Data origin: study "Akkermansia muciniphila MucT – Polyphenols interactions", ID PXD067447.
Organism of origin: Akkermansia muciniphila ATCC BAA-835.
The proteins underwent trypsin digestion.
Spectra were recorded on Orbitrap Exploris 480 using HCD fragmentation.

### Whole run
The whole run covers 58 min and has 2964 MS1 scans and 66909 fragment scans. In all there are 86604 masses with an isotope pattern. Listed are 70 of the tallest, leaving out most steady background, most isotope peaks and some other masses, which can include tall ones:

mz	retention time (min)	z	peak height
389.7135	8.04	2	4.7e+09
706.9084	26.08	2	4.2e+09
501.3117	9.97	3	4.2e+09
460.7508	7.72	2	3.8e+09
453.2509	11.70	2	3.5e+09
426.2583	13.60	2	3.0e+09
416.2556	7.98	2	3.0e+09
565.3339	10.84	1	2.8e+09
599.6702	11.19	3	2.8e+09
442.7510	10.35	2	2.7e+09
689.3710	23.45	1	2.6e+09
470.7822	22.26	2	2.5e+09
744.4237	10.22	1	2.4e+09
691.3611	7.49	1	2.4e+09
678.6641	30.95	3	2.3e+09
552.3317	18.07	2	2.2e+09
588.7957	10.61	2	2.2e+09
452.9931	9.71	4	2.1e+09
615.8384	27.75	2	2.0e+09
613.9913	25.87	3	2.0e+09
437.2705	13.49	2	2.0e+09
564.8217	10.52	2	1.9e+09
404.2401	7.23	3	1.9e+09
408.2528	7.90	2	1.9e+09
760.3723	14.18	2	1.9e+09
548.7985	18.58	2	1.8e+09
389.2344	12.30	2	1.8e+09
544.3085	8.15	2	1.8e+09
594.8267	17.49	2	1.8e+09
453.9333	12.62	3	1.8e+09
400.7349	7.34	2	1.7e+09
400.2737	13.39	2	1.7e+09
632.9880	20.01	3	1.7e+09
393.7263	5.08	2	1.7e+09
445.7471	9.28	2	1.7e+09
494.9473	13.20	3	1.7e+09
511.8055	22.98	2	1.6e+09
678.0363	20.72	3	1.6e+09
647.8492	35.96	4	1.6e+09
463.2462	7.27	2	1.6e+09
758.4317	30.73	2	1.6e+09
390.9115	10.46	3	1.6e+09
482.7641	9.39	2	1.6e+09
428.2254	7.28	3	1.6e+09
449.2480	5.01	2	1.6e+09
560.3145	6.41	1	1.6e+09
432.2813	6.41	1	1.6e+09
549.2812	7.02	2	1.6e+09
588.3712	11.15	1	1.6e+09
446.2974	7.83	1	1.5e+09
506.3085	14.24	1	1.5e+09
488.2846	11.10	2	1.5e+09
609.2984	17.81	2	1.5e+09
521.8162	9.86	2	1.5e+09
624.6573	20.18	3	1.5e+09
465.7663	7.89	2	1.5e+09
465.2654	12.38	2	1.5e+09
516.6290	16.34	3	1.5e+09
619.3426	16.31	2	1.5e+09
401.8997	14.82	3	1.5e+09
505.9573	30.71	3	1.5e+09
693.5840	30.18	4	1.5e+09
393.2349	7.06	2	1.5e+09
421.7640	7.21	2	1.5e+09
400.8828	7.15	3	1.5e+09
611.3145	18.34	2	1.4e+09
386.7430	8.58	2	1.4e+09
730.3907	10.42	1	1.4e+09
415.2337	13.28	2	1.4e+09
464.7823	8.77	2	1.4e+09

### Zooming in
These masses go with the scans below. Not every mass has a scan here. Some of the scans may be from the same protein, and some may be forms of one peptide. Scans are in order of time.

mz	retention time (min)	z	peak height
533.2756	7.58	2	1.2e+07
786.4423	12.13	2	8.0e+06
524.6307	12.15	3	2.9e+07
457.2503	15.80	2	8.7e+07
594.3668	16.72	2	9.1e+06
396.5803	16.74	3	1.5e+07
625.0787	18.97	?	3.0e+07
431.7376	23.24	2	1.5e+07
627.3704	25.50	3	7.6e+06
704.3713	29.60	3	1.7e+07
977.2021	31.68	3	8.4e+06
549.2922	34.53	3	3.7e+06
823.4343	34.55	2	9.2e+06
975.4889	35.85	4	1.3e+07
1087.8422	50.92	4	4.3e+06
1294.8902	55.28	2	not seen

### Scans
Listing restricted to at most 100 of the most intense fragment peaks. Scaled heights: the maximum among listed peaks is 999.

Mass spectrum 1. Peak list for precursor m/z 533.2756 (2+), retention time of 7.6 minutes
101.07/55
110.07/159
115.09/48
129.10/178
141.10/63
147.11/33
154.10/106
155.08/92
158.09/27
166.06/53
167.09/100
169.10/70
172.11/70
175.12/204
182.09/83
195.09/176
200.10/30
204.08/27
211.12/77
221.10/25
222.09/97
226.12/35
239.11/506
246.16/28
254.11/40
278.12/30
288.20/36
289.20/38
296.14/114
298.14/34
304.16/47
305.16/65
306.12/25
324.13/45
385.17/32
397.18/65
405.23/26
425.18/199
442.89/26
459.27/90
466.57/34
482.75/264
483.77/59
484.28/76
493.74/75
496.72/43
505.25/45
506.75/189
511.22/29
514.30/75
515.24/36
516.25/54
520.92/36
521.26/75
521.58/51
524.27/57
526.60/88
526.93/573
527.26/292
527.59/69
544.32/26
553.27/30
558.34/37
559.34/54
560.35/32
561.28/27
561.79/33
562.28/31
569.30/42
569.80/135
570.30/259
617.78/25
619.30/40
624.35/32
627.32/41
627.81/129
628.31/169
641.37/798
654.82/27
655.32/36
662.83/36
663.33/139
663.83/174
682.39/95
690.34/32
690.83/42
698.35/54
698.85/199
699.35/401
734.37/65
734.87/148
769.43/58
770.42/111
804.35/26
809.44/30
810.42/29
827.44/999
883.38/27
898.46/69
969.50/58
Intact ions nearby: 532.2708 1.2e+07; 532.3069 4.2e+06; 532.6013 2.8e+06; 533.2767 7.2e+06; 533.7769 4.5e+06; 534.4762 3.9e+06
Ranked matches:
1) THGEPGAVAAR (prob. 0.99)
Annotation:
H immonium: 110.07
y1-NH3: 158.09
y1: 175.12
a2: 211.12
b2-H2O: 221.10
int. PGA: 226.12
b2: 239.11
y2: 246.16
b3-H2O: 278.12
b3: 296.14
int. HGE-H2O: 306.12
int. HGE: 324.13
a4: 397.18
b4: 425.18
y10 2+: 482.75
precursor-H2O 2+: 524.27
y6: 544.32
y7-NH3: 624.35
y7: 641.37
y8: 770.42
y9: 827.44

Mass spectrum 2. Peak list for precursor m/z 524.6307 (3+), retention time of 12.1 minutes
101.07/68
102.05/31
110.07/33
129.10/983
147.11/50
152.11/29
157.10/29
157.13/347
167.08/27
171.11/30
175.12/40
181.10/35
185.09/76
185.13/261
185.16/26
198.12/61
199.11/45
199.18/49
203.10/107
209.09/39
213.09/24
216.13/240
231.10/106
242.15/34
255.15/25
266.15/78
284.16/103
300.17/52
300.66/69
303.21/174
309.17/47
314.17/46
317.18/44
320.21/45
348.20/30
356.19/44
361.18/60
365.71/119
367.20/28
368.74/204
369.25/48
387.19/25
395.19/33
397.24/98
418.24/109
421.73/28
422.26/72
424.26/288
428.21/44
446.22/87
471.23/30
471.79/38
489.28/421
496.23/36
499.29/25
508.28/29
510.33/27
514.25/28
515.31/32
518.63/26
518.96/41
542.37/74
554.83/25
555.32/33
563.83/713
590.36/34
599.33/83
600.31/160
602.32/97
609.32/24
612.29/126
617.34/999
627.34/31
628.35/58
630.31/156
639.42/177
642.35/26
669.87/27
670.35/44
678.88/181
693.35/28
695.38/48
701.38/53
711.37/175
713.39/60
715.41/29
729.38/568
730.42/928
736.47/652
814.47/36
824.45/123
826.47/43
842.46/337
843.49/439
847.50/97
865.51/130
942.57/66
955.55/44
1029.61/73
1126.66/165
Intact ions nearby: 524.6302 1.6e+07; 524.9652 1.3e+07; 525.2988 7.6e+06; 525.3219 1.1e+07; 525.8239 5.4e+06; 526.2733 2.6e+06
Ranked matches:
1) SKTEPSVIIQADRK (prob. 0.99)
Annotation:
Q immonium: 101.07
E immonium: 102.05
y1-H2O: 129.10
y1: 147.11
y2 2+: 152.11
int. PS-CO: 157.10
int. PS-H2O: 167.08
int. PS: 185.09
b2-H2O: 198.12
b2-NH3: 199.11
int. TE-CO: 203.10
int. TE-H2O: 213.09
b2: 216.13
int. TE: 231.10
int. IQ: 242.15
int. PSV-H2O: 266.15
int. PSV: 284.16
y5-H2O 2+: 300.17
y5-NH3 2+: 300.66
y2: 303.21
y5 2+: 309.17
b3: 317.18
b7-H2O 2+: 356.19
y6 2+: 365.71
int. PSVI: 397.24
y3: 418.24
b8 2+: 421.73
y7 2+: 422.26
b4-H2O: 428.21
b4: 446.22
y8 2+: 471.79
y4: 489.28
y10-H2O 2+: 554.83
y10-NH3 2+: 555.32
y10 2+: 563.83
y5-H2O: 599.33
y5-NH3: 600.31
b6-H2O: 612.29
y5: 617.34
y11 2+: 628.35
b6: 630.31
y12-H2O 2+: 669.87
y12 2+: 678.88
a7: 701.38
b7-H2O: 711.37
b13 2+: 713.39
b7: 729.38
y6: 730.42
a8: 814.47
b8-H2O: 824.45
y7-NH3: 826.47
b8: 842.46
y8: 942.57
b9: 955.55
y9: 1029.61
y10: 1126.66
Likely also present: AIEPPPGIKK, charge 2, m/z 525.32; its peaks: b2 185.13, b3 314.17, y5 542.37, y6 639.42, y7 736.47, y8 865.51

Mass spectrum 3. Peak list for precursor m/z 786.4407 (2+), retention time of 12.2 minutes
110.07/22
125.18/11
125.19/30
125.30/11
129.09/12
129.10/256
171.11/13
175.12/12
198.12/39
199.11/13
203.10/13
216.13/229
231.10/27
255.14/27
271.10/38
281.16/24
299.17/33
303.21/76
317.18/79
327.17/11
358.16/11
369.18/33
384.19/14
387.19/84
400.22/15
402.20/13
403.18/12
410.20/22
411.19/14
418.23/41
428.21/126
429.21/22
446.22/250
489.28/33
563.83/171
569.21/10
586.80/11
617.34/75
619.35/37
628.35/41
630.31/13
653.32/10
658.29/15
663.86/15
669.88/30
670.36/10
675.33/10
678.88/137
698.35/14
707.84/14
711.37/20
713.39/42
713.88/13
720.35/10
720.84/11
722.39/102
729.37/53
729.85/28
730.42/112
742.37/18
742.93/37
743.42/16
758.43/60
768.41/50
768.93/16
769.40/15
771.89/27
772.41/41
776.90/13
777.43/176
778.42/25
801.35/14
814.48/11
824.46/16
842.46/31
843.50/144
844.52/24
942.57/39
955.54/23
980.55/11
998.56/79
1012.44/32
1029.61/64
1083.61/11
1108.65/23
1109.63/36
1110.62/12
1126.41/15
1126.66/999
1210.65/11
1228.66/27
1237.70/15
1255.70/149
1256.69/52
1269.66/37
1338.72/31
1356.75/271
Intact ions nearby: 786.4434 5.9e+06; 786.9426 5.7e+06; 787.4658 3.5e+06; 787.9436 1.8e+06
The same neutral mass as scan 2, in a different charge state and at about the same time. The peaks in common include scan 2's y5, y6, y8, y9, y10, y10 2+, y11 2+ and y12 2+.
Ranked matches:
1) SKTEPSVIIQADRK (prob. 0.99)
Annotation:
y1-H2O: 129.10
b2-H2O: 198.12
b2-NH3: 199.11
int. TE-CO: 203.10
b2: 216.13
int. TE: 231.10
b3-H2O: 299.17
y2: 303.21
b3: 317.18
a4: 418.23
b4-H2O: 428.21
b4: 446.22
y4: 489.28
y10 2+: 563.83
y5: 617.34
y11-H2O 2+: 619.35
y11 2+: 628.35
b6: 630.31
y12-H2O 2+: 669.88
y12-NH3 2+: 670.36
y12 2+: 678.88
b7-H2O: 711.37
b13 2+: 713.39
b7: 729.37
y6: 730.42
y13 2+: 742.93
precursor-H2O 2+: 777.43
b8-H2O: 824.46
b8: 842.46
y7: 843.50
y8: 942.57
b9: 955.54
y9: 1029.61
b10: 1083.61
y10-H2O: 1108.65
y10-NH3: 1109.63
y10: 1126.66
y11: 1255.70
b12: 1269.66
y12: 1356.75

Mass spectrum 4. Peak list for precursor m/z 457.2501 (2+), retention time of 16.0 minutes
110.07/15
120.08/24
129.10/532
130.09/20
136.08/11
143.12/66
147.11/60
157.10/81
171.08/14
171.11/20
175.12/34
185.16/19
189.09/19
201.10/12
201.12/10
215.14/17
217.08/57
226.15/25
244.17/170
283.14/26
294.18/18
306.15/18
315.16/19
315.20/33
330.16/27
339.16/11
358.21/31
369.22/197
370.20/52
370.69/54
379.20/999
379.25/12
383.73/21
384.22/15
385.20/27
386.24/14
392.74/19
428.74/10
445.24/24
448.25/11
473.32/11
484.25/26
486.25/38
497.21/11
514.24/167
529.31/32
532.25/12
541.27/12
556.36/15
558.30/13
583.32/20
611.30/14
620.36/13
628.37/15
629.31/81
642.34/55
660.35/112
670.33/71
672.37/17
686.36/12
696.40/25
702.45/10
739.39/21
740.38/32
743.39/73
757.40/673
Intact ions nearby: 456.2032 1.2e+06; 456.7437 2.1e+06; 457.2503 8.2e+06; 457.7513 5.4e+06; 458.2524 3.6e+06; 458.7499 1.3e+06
Ranked matches:
1) TDLVDPPR with an M+1 precursor (prob. 0.55)
Annotation:
y1: 175.12
a2: 189.09
b2: 217.08
b3: 330.16
y3: 369.22
y4: 484.25
y5: 583.32
y6: 696.40

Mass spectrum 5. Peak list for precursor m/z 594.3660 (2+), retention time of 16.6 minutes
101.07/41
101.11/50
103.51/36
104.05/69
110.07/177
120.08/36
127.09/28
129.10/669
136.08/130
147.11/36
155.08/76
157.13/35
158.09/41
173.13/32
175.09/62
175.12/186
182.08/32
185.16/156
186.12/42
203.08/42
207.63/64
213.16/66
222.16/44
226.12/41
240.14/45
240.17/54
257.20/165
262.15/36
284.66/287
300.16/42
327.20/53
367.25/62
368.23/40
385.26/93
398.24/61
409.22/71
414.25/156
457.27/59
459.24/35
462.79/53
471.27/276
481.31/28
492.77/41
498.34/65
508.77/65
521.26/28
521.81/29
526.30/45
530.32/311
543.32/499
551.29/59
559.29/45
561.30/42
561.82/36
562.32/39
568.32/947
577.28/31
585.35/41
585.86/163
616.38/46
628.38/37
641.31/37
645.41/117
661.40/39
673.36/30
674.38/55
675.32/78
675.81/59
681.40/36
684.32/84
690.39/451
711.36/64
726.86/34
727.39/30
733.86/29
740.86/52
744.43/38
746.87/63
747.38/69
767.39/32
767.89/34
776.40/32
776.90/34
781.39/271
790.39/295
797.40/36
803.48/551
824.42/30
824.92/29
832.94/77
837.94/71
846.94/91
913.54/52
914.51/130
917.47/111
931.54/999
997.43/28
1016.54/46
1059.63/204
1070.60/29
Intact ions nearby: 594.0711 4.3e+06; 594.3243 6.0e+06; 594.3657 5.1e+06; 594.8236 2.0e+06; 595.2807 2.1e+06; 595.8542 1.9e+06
Ranked matches:
1) KKQLFPAISR (prob. 0.99)
Annotation:
Q immonium: 101.07
a1: 101.11
F immonium: 120.08
y1-NH3: 158.09
y1: 175.12
b2-NH3: 240.17
b2: 257.20
y2: 262.15
b3-H2O: 367.25
b3-NH3: 368.23
b3: 385.26
y8-H2O 2+: 457.27
b4-NH3: 481.31
b4: 498.34
y9-NH3 2+: 521.81
y5-NH3: 526.30
y9 2+: 530.32
y5: 543.32
precursor-NH3 2+: 585.86
b5-NH3: 628.38
b5: 645.41
y6-NH3: 673.36
y6: 690.39
y7: 803.48
y8-NH3: 914.51
y8: 931.54
y9: 1059.63
Likely also present: LVNAGKTDEARHEASILPGPAAR, charge 4, m/z 594.07; its peaks: b2 213.16, b3 327.20, b4 398.24, y4 414.25, y5 471.27, y6 568.32, y7 681.40

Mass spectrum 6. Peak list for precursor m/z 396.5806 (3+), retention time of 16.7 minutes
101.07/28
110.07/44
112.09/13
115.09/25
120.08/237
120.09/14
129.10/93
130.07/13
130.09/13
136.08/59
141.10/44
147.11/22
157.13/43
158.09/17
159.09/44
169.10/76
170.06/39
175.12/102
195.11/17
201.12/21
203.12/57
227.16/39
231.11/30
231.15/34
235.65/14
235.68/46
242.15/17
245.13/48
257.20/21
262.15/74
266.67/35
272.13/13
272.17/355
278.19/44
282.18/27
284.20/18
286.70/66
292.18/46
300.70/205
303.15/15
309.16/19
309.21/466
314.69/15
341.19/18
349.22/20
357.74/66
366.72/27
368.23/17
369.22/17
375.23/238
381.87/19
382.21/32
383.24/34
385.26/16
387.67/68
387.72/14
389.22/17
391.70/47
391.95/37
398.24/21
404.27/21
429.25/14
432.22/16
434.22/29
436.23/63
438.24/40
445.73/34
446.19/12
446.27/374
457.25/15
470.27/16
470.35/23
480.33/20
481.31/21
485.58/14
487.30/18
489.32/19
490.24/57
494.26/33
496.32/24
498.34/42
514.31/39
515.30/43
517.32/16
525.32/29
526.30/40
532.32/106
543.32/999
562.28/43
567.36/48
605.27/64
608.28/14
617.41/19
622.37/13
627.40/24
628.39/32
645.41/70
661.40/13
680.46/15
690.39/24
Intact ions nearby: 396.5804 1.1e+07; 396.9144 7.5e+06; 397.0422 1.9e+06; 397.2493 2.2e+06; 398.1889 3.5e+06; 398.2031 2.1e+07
The same neutral mass as scan 5, in a different charge state and at about the same time. Recurring here: that scan's b2, b3, b4, b5, y1, y2, y5 and y6.
Ranked matches:
1) KKQLFPAISR (prob. 0.99)
Annotation:
Q immonium: 101.07
R-NH3 immonium: 112.09
F immonium: 120.08
b2 2+: 129.10
int. PA-CO: 141.10
y1-NH3: 158.09
int. PA: 169.10
y1: 175.12
int. IS: 201.12
int. QL: 242.15
y2-NH3: 245.13
b2: 257.20
y2: 262.15
y5 2+: 272.17
int. PAI: 282.18
b5-NH3 2+: 314.69
b3-NH3: 368.23
y3: 375.23
b3: 385.26
int. QLF: 389.22
b7-H2O 2+: 398.24
int. LFPA: 429.25
y4: 446.27
a4: 470.35
b4-H2O: 480.33
b4-NH3: 481.31
b4: 498.34
int. KQLF: 517.32
y5-H2O: 525.32
y5-NH3: 526.30
y5: 543.32
a5: 617.41
b5-H2O: 627.40
b5-NH3: 628.39
b5: 645.41
y6: 690.39

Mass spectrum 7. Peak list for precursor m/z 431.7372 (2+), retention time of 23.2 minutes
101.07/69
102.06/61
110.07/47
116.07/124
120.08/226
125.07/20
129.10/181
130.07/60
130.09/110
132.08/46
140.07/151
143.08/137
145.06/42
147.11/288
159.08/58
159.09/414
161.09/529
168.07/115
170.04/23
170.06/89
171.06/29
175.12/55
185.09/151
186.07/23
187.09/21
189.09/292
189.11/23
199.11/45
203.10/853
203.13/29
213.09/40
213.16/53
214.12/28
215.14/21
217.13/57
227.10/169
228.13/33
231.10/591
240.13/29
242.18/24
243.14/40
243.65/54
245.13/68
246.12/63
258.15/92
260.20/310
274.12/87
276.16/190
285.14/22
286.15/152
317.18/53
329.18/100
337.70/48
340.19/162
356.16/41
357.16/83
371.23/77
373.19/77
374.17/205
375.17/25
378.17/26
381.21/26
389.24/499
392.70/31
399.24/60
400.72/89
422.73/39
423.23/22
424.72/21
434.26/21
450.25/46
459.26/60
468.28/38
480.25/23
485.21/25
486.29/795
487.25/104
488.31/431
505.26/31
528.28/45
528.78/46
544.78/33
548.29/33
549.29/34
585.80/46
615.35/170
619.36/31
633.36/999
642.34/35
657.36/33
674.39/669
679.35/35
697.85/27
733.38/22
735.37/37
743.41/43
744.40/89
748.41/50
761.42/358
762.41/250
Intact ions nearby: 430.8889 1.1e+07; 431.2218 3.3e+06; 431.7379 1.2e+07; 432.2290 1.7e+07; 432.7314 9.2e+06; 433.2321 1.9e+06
Ranked matches:
1) TSWVLEK (prob. 0.99)
Annotation:
E immonium: 102.06
y1-H2O: 129.10
y1-NH3: 130.09
y1: 147.11
W immonium: 159.09
a2: 161.09
b2: 189.09
y2-H2O: 258.15
y2: 276.16
y5-NH3 2+: 329.18
y5 2+: 337.70
b3-H2O: 357.16
y3-H2O: 371.23
int. SWV: 373.19
b3: 375.17
y6 2+: 381.21
y3: 389.24
int. WVL: 399.24
precursor-H2O 2+: 422.73
precursor-NH3 2+: 423.23
y4: 488.31
int. WVLE: 528.28
y5-NH3: 657.36
y5: 674.39
y6-H2O: 743.41
y6-NH3: 744.40
y6: 761.42
Likely also present: TEFPELK, charge 2, m/z 432.23; its peaks: b2 231.10, y2 260.20, b3 378.17, y4 486.29, y5 633.36, y6 762.41

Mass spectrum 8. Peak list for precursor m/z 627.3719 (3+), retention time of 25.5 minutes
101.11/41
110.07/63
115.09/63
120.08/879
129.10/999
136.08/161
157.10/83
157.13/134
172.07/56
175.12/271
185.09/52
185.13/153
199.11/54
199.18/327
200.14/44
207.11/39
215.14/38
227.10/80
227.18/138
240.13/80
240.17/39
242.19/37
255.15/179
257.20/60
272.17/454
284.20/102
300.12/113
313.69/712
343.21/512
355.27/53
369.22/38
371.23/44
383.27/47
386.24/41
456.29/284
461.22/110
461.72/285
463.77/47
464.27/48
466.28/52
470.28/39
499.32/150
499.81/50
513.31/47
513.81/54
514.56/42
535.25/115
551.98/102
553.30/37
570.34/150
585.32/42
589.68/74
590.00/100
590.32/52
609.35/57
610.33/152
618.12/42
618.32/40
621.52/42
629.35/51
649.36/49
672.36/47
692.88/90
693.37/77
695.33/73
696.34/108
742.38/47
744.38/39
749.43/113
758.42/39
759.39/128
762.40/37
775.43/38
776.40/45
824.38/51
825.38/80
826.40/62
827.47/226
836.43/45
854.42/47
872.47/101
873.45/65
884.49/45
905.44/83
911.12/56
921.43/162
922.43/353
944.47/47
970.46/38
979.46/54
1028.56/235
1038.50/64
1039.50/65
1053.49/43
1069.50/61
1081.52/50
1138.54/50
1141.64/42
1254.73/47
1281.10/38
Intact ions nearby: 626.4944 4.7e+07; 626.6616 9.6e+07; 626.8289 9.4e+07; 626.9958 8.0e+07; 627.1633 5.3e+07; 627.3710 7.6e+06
Ranked matches:
1) IIGVLSKTDLVDPPRTR (prob. 0.99)
Annotation:
K immonium: 101.11
y1: 175.12
a2: 199.18
b2: 227.18
b3: 284.20
y5 2+: 313.69
a4: 355.27
b4: 383.27
b9 2+: 464.27
y15 3+: 551.98
y10 2+: 585.32
y16 3+: 589.68
y5-NH3: 609.35
y11 2+: 649.36
y12 2+: 692.88
y13 2+: 749.43
y15 2+: 827.47
b12: 1254.73

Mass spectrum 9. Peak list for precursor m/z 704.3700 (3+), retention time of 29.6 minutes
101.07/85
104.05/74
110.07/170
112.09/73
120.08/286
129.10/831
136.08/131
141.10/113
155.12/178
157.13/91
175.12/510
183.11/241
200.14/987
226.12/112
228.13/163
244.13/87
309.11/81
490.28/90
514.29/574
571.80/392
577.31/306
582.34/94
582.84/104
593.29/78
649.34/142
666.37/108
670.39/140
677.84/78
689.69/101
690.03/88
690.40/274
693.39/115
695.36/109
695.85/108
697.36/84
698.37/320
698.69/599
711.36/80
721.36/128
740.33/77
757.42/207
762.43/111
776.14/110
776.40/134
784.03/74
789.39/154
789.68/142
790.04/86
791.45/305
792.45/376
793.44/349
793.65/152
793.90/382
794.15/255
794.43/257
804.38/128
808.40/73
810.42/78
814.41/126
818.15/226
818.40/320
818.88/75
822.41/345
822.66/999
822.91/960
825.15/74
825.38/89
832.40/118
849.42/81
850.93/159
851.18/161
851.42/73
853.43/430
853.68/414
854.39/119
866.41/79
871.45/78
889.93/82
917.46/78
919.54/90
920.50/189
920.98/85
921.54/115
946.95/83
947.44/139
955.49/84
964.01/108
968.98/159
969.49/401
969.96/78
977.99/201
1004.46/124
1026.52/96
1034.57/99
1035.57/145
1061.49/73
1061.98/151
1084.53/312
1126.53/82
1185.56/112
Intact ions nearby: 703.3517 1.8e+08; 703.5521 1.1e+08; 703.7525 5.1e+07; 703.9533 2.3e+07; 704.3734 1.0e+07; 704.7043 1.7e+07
Ranked matches:
1) RDVISVSPDDTFLTAYRR (prob. 0.99)
Annotation:
R-NH3 immonium: 112.09
F immonium: 120.08
Y immonium: 136.08
y1: 175.12
y8 2+: 514.29
y9 2+: 571.80
b11 2+: 593.29
y5-NH3: 649.34
y5: 666.37
b6: 670.39
y11 2+: 677.84
precursor-H2O 3+: 698.37
precursor-NH3 3+: 698.69
y12 2+: 721.36
b7: 757.42
y6-NH3: 762.43
y14 2+: 814.41
b17 2+: 968.98
b9: 969.49
y17 2+: 977.99
b10: 1084.53
b11: 1185.56

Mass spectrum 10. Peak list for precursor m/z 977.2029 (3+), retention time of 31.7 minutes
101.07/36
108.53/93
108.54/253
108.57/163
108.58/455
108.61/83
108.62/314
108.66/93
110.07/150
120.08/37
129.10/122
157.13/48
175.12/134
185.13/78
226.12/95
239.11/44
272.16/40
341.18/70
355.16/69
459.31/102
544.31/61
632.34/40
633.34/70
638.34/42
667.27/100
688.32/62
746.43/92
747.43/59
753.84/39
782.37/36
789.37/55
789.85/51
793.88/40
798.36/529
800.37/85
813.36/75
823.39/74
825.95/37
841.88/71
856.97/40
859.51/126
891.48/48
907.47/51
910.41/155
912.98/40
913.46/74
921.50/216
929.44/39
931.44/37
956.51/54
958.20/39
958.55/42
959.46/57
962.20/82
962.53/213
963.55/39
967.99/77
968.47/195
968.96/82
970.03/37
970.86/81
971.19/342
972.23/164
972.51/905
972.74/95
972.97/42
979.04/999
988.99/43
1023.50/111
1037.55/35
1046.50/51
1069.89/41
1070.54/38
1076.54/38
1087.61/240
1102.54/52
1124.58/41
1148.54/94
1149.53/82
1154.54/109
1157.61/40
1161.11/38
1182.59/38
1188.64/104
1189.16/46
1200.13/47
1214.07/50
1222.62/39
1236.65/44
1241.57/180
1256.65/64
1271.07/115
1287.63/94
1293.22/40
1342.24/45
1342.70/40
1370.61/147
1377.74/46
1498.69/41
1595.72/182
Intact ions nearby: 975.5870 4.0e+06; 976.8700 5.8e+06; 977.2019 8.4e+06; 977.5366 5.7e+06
Ranked matches:
1) LGTQLSTRDPIRFLNEPVGSTSTLVAR with an M+1 precursor (prob. 0.45)
2) LGTQISTRDPIRFLNEPVGSTSTLVAR with an M+1 precursor (prob. 0.45)
The sequence fits with Ile and with Leu.
Annotation for the first candidate:
Q immonium: 101.07
F immonium: 120.08
y1: 175.12
b3: 272.16
int. PVGS: 341.18
y11 2+: 544.31
y7: 747.43
b15 2+: 856.97
y9: 891.48
b16-NH3 2+: 912.98
b16 2+: 921.50
b17 2+: 970.03
precursor-H2O 3+: 970.86
precursor-NH3 3+: 971.19
b9: 972.51
y18 2+: 979.04
y11: 1087.61
y22-NH3 2+: 1200.13
b26 2+: 1377.74

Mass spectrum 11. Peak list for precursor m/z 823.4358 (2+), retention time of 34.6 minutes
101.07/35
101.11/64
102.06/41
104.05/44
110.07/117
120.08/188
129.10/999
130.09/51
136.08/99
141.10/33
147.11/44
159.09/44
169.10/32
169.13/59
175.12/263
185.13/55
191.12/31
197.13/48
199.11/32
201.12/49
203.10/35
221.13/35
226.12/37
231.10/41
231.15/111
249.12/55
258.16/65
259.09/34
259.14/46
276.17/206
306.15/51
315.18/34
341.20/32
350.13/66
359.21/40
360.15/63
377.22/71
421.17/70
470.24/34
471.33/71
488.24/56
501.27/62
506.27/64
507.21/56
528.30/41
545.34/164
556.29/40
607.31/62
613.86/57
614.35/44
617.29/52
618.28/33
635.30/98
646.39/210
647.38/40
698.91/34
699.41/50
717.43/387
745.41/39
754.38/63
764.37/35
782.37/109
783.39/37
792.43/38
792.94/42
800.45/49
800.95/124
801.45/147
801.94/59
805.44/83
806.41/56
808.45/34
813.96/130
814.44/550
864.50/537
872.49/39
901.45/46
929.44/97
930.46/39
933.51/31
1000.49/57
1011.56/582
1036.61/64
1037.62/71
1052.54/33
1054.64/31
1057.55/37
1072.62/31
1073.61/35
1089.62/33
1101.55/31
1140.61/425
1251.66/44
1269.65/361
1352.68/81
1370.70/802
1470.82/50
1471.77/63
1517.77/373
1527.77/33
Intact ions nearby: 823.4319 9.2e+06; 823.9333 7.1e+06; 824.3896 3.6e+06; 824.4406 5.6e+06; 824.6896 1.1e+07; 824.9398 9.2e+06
Ranked matches:
1) KFTEEFFATGSLLR (prob. 0.99)
Annotation:
a1: 101.11
E immonium: 102.06
F immonium: 120.08
y1: 175.12
int. SL: 201.12
int. TE-CO: 203.10
int. FT-CO: 221.13
int. TE: 231.10
int. FT: 249.12
b2-H2O: 258.16
int. EE: 259.09
b2-NH3: 259.14
b2: 276.17
b3-H2O: 359.21
b3: 377.22
b4: 506.27
int. FTEE: 507.21
y5: 545.34
a5: 607.31
b5-H2O: 617.29
b5-NH3: 618.28
b5: 635.30
y6: 646.39
y7: 717.43
a6: 754.38
b6: 782.37
y8: 864.50
b7: 929.44
b8: 1000.49
y9: 1011.56
y10: 1140.61
y11: 1269.65
y12-H2O: 1352.68
y12: 1370.70
y13: 1517.77

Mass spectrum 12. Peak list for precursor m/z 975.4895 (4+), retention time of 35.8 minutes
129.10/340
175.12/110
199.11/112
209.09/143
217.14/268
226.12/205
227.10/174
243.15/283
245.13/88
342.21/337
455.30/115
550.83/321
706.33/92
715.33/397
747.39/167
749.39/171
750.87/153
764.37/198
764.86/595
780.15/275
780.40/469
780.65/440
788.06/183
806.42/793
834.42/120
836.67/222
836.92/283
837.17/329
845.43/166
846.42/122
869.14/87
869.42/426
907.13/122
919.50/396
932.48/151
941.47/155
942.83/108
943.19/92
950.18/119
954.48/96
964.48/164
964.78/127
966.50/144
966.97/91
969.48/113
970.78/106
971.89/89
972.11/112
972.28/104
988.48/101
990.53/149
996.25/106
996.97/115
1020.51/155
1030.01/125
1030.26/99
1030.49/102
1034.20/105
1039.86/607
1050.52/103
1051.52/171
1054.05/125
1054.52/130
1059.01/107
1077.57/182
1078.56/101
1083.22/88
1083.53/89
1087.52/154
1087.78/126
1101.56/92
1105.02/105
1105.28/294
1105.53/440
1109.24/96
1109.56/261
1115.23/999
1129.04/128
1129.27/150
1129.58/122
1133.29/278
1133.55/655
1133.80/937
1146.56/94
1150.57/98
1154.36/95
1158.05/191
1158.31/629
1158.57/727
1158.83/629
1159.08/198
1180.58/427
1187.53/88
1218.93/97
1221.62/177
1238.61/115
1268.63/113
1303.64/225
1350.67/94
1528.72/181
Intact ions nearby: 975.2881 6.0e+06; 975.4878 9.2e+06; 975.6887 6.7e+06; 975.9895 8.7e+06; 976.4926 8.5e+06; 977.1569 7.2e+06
Ranked matches:
1) MLPEKTENRPVYVIGHQNPDTDAICSAIGNAEFLR (prob. 0.90)
Annotation:
y1: 175.12
a2: 217.14
b2: 245.13
y6: 749.39
y7: 806.42
b23 3+: 869.42
b24 3+: 907.13
y8: 919.50
b25 3+: 941.47
y9: 990.53
b18 2+: 1054.05
y10: 1077.57
y11: 1180.58
y33 3+: 1218.93
b23 2+: 1303.64

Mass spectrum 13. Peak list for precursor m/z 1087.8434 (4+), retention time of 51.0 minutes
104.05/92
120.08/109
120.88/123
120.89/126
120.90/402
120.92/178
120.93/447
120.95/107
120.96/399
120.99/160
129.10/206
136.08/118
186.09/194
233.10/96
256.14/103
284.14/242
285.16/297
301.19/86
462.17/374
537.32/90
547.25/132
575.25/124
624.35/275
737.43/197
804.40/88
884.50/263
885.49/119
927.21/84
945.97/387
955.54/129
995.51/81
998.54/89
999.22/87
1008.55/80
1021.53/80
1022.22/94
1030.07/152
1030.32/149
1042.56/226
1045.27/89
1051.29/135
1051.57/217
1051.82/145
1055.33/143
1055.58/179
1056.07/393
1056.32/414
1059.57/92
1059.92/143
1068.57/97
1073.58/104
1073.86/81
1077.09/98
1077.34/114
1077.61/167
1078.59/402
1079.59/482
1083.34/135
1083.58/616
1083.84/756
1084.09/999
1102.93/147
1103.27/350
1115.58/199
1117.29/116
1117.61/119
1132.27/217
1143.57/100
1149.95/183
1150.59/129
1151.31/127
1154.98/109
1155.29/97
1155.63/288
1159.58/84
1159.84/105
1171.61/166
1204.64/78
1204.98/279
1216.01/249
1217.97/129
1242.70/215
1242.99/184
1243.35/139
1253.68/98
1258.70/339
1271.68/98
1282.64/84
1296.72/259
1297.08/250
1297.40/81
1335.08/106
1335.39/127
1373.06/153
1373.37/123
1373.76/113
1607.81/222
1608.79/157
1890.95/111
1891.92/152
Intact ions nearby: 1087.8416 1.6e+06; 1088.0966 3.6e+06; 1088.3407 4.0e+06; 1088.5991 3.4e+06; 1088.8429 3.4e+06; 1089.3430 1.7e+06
Ranked matches: unidentified

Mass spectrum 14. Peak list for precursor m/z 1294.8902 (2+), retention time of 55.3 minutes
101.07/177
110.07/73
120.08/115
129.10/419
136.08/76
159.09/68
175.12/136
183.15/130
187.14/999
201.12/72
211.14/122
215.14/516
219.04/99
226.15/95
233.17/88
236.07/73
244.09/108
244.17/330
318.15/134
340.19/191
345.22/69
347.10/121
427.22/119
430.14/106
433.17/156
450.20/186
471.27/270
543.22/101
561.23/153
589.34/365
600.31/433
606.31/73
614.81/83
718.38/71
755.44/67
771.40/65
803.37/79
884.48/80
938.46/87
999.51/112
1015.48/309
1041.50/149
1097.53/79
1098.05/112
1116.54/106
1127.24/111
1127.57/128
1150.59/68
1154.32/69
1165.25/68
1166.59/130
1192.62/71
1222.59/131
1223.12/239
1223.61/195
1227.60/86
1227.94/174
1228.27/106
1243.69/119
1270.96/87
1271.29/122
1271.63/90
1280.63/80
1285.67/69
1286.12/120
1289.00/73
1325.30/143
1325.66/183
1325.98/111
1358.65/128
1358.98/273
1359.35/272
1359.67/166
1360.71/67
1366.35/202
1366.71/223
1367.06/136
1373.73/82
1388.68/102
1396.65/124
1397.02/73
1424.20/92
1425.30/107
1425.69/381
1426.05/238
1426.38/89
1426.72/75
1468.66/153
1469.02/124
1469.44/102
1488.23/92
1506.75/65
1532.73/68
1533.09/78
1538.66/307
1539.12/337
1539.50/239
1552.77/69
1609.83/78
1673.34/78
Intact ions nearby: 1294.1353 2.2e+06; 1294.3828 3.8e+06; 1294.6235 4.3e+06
Ranked matches: no reliable match

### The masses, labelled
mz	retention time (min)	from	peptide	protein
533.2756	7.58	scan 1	THGEPGAVAAR	inorganic diphosphatase (B2URG5)
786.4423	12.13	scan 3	SKTEPSVIIQADRK	inorganic diphosphatase (B2URG5)
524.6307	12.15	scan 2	SKTEPSVIIQADRK	inorganic diphosphatase (B2URG5)
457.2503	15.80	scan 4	TDLVDPPR with an M+1 precursor (uncertain)	inorganic diphosphatase (B2URG5), if the peptide is right
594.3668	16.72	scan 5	KKQLFPAISR	inorganic diphosphatase (B2URG5)
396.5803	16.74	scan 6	KKQLFPAISR	inorganic diphosphatase (B2URG5)
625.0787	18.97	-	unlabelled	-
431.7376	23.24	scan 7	TSWVLEK	inorganic diphosphatase (B2URG5)
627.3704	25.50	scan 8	IIGVLSKTDLVDPPRTR	inorganic diphosphatase (B2URG5)
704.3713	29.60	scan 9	RDVISVSPDDTFLTAYRR	inorganic diphosphatase (B2URG5)
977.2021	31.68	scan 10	LGTQLSTRDPIRFLNEPVGSTSTLVAR with an M+1 precursor (I or L uncertain)	inorganic diphosphatase (B2URG5)
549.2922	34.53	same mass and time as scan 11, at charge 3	KFTEEFFATGSLLR	inorganic diphosphatase (B2URG5)
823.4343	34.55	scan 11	KFTEEFFATGSLLR	inorganic diphosphatase (B2URG5)
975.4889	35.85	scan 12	MLPEKTENRPVYVIGHQNPDTDAICSAIGNAEFLR	inorganic diphosphatase (B2URG5)
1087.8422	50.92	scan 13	unlabelled	-
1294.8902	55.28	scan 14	unlabelled	-

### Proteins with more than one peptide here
- Scans 1, 2, 3, 5, 6, 7, 8, 9, 10, 11 and 12: 9 peptides of inorganic diphosphatase (Amuc_1225, B2URG5). These scans cover residues 1-46, 54-60, 82-99, 306-322, 352-378, 432-459 and 549-558 of its 563 residues. Scan 4 may belong here too.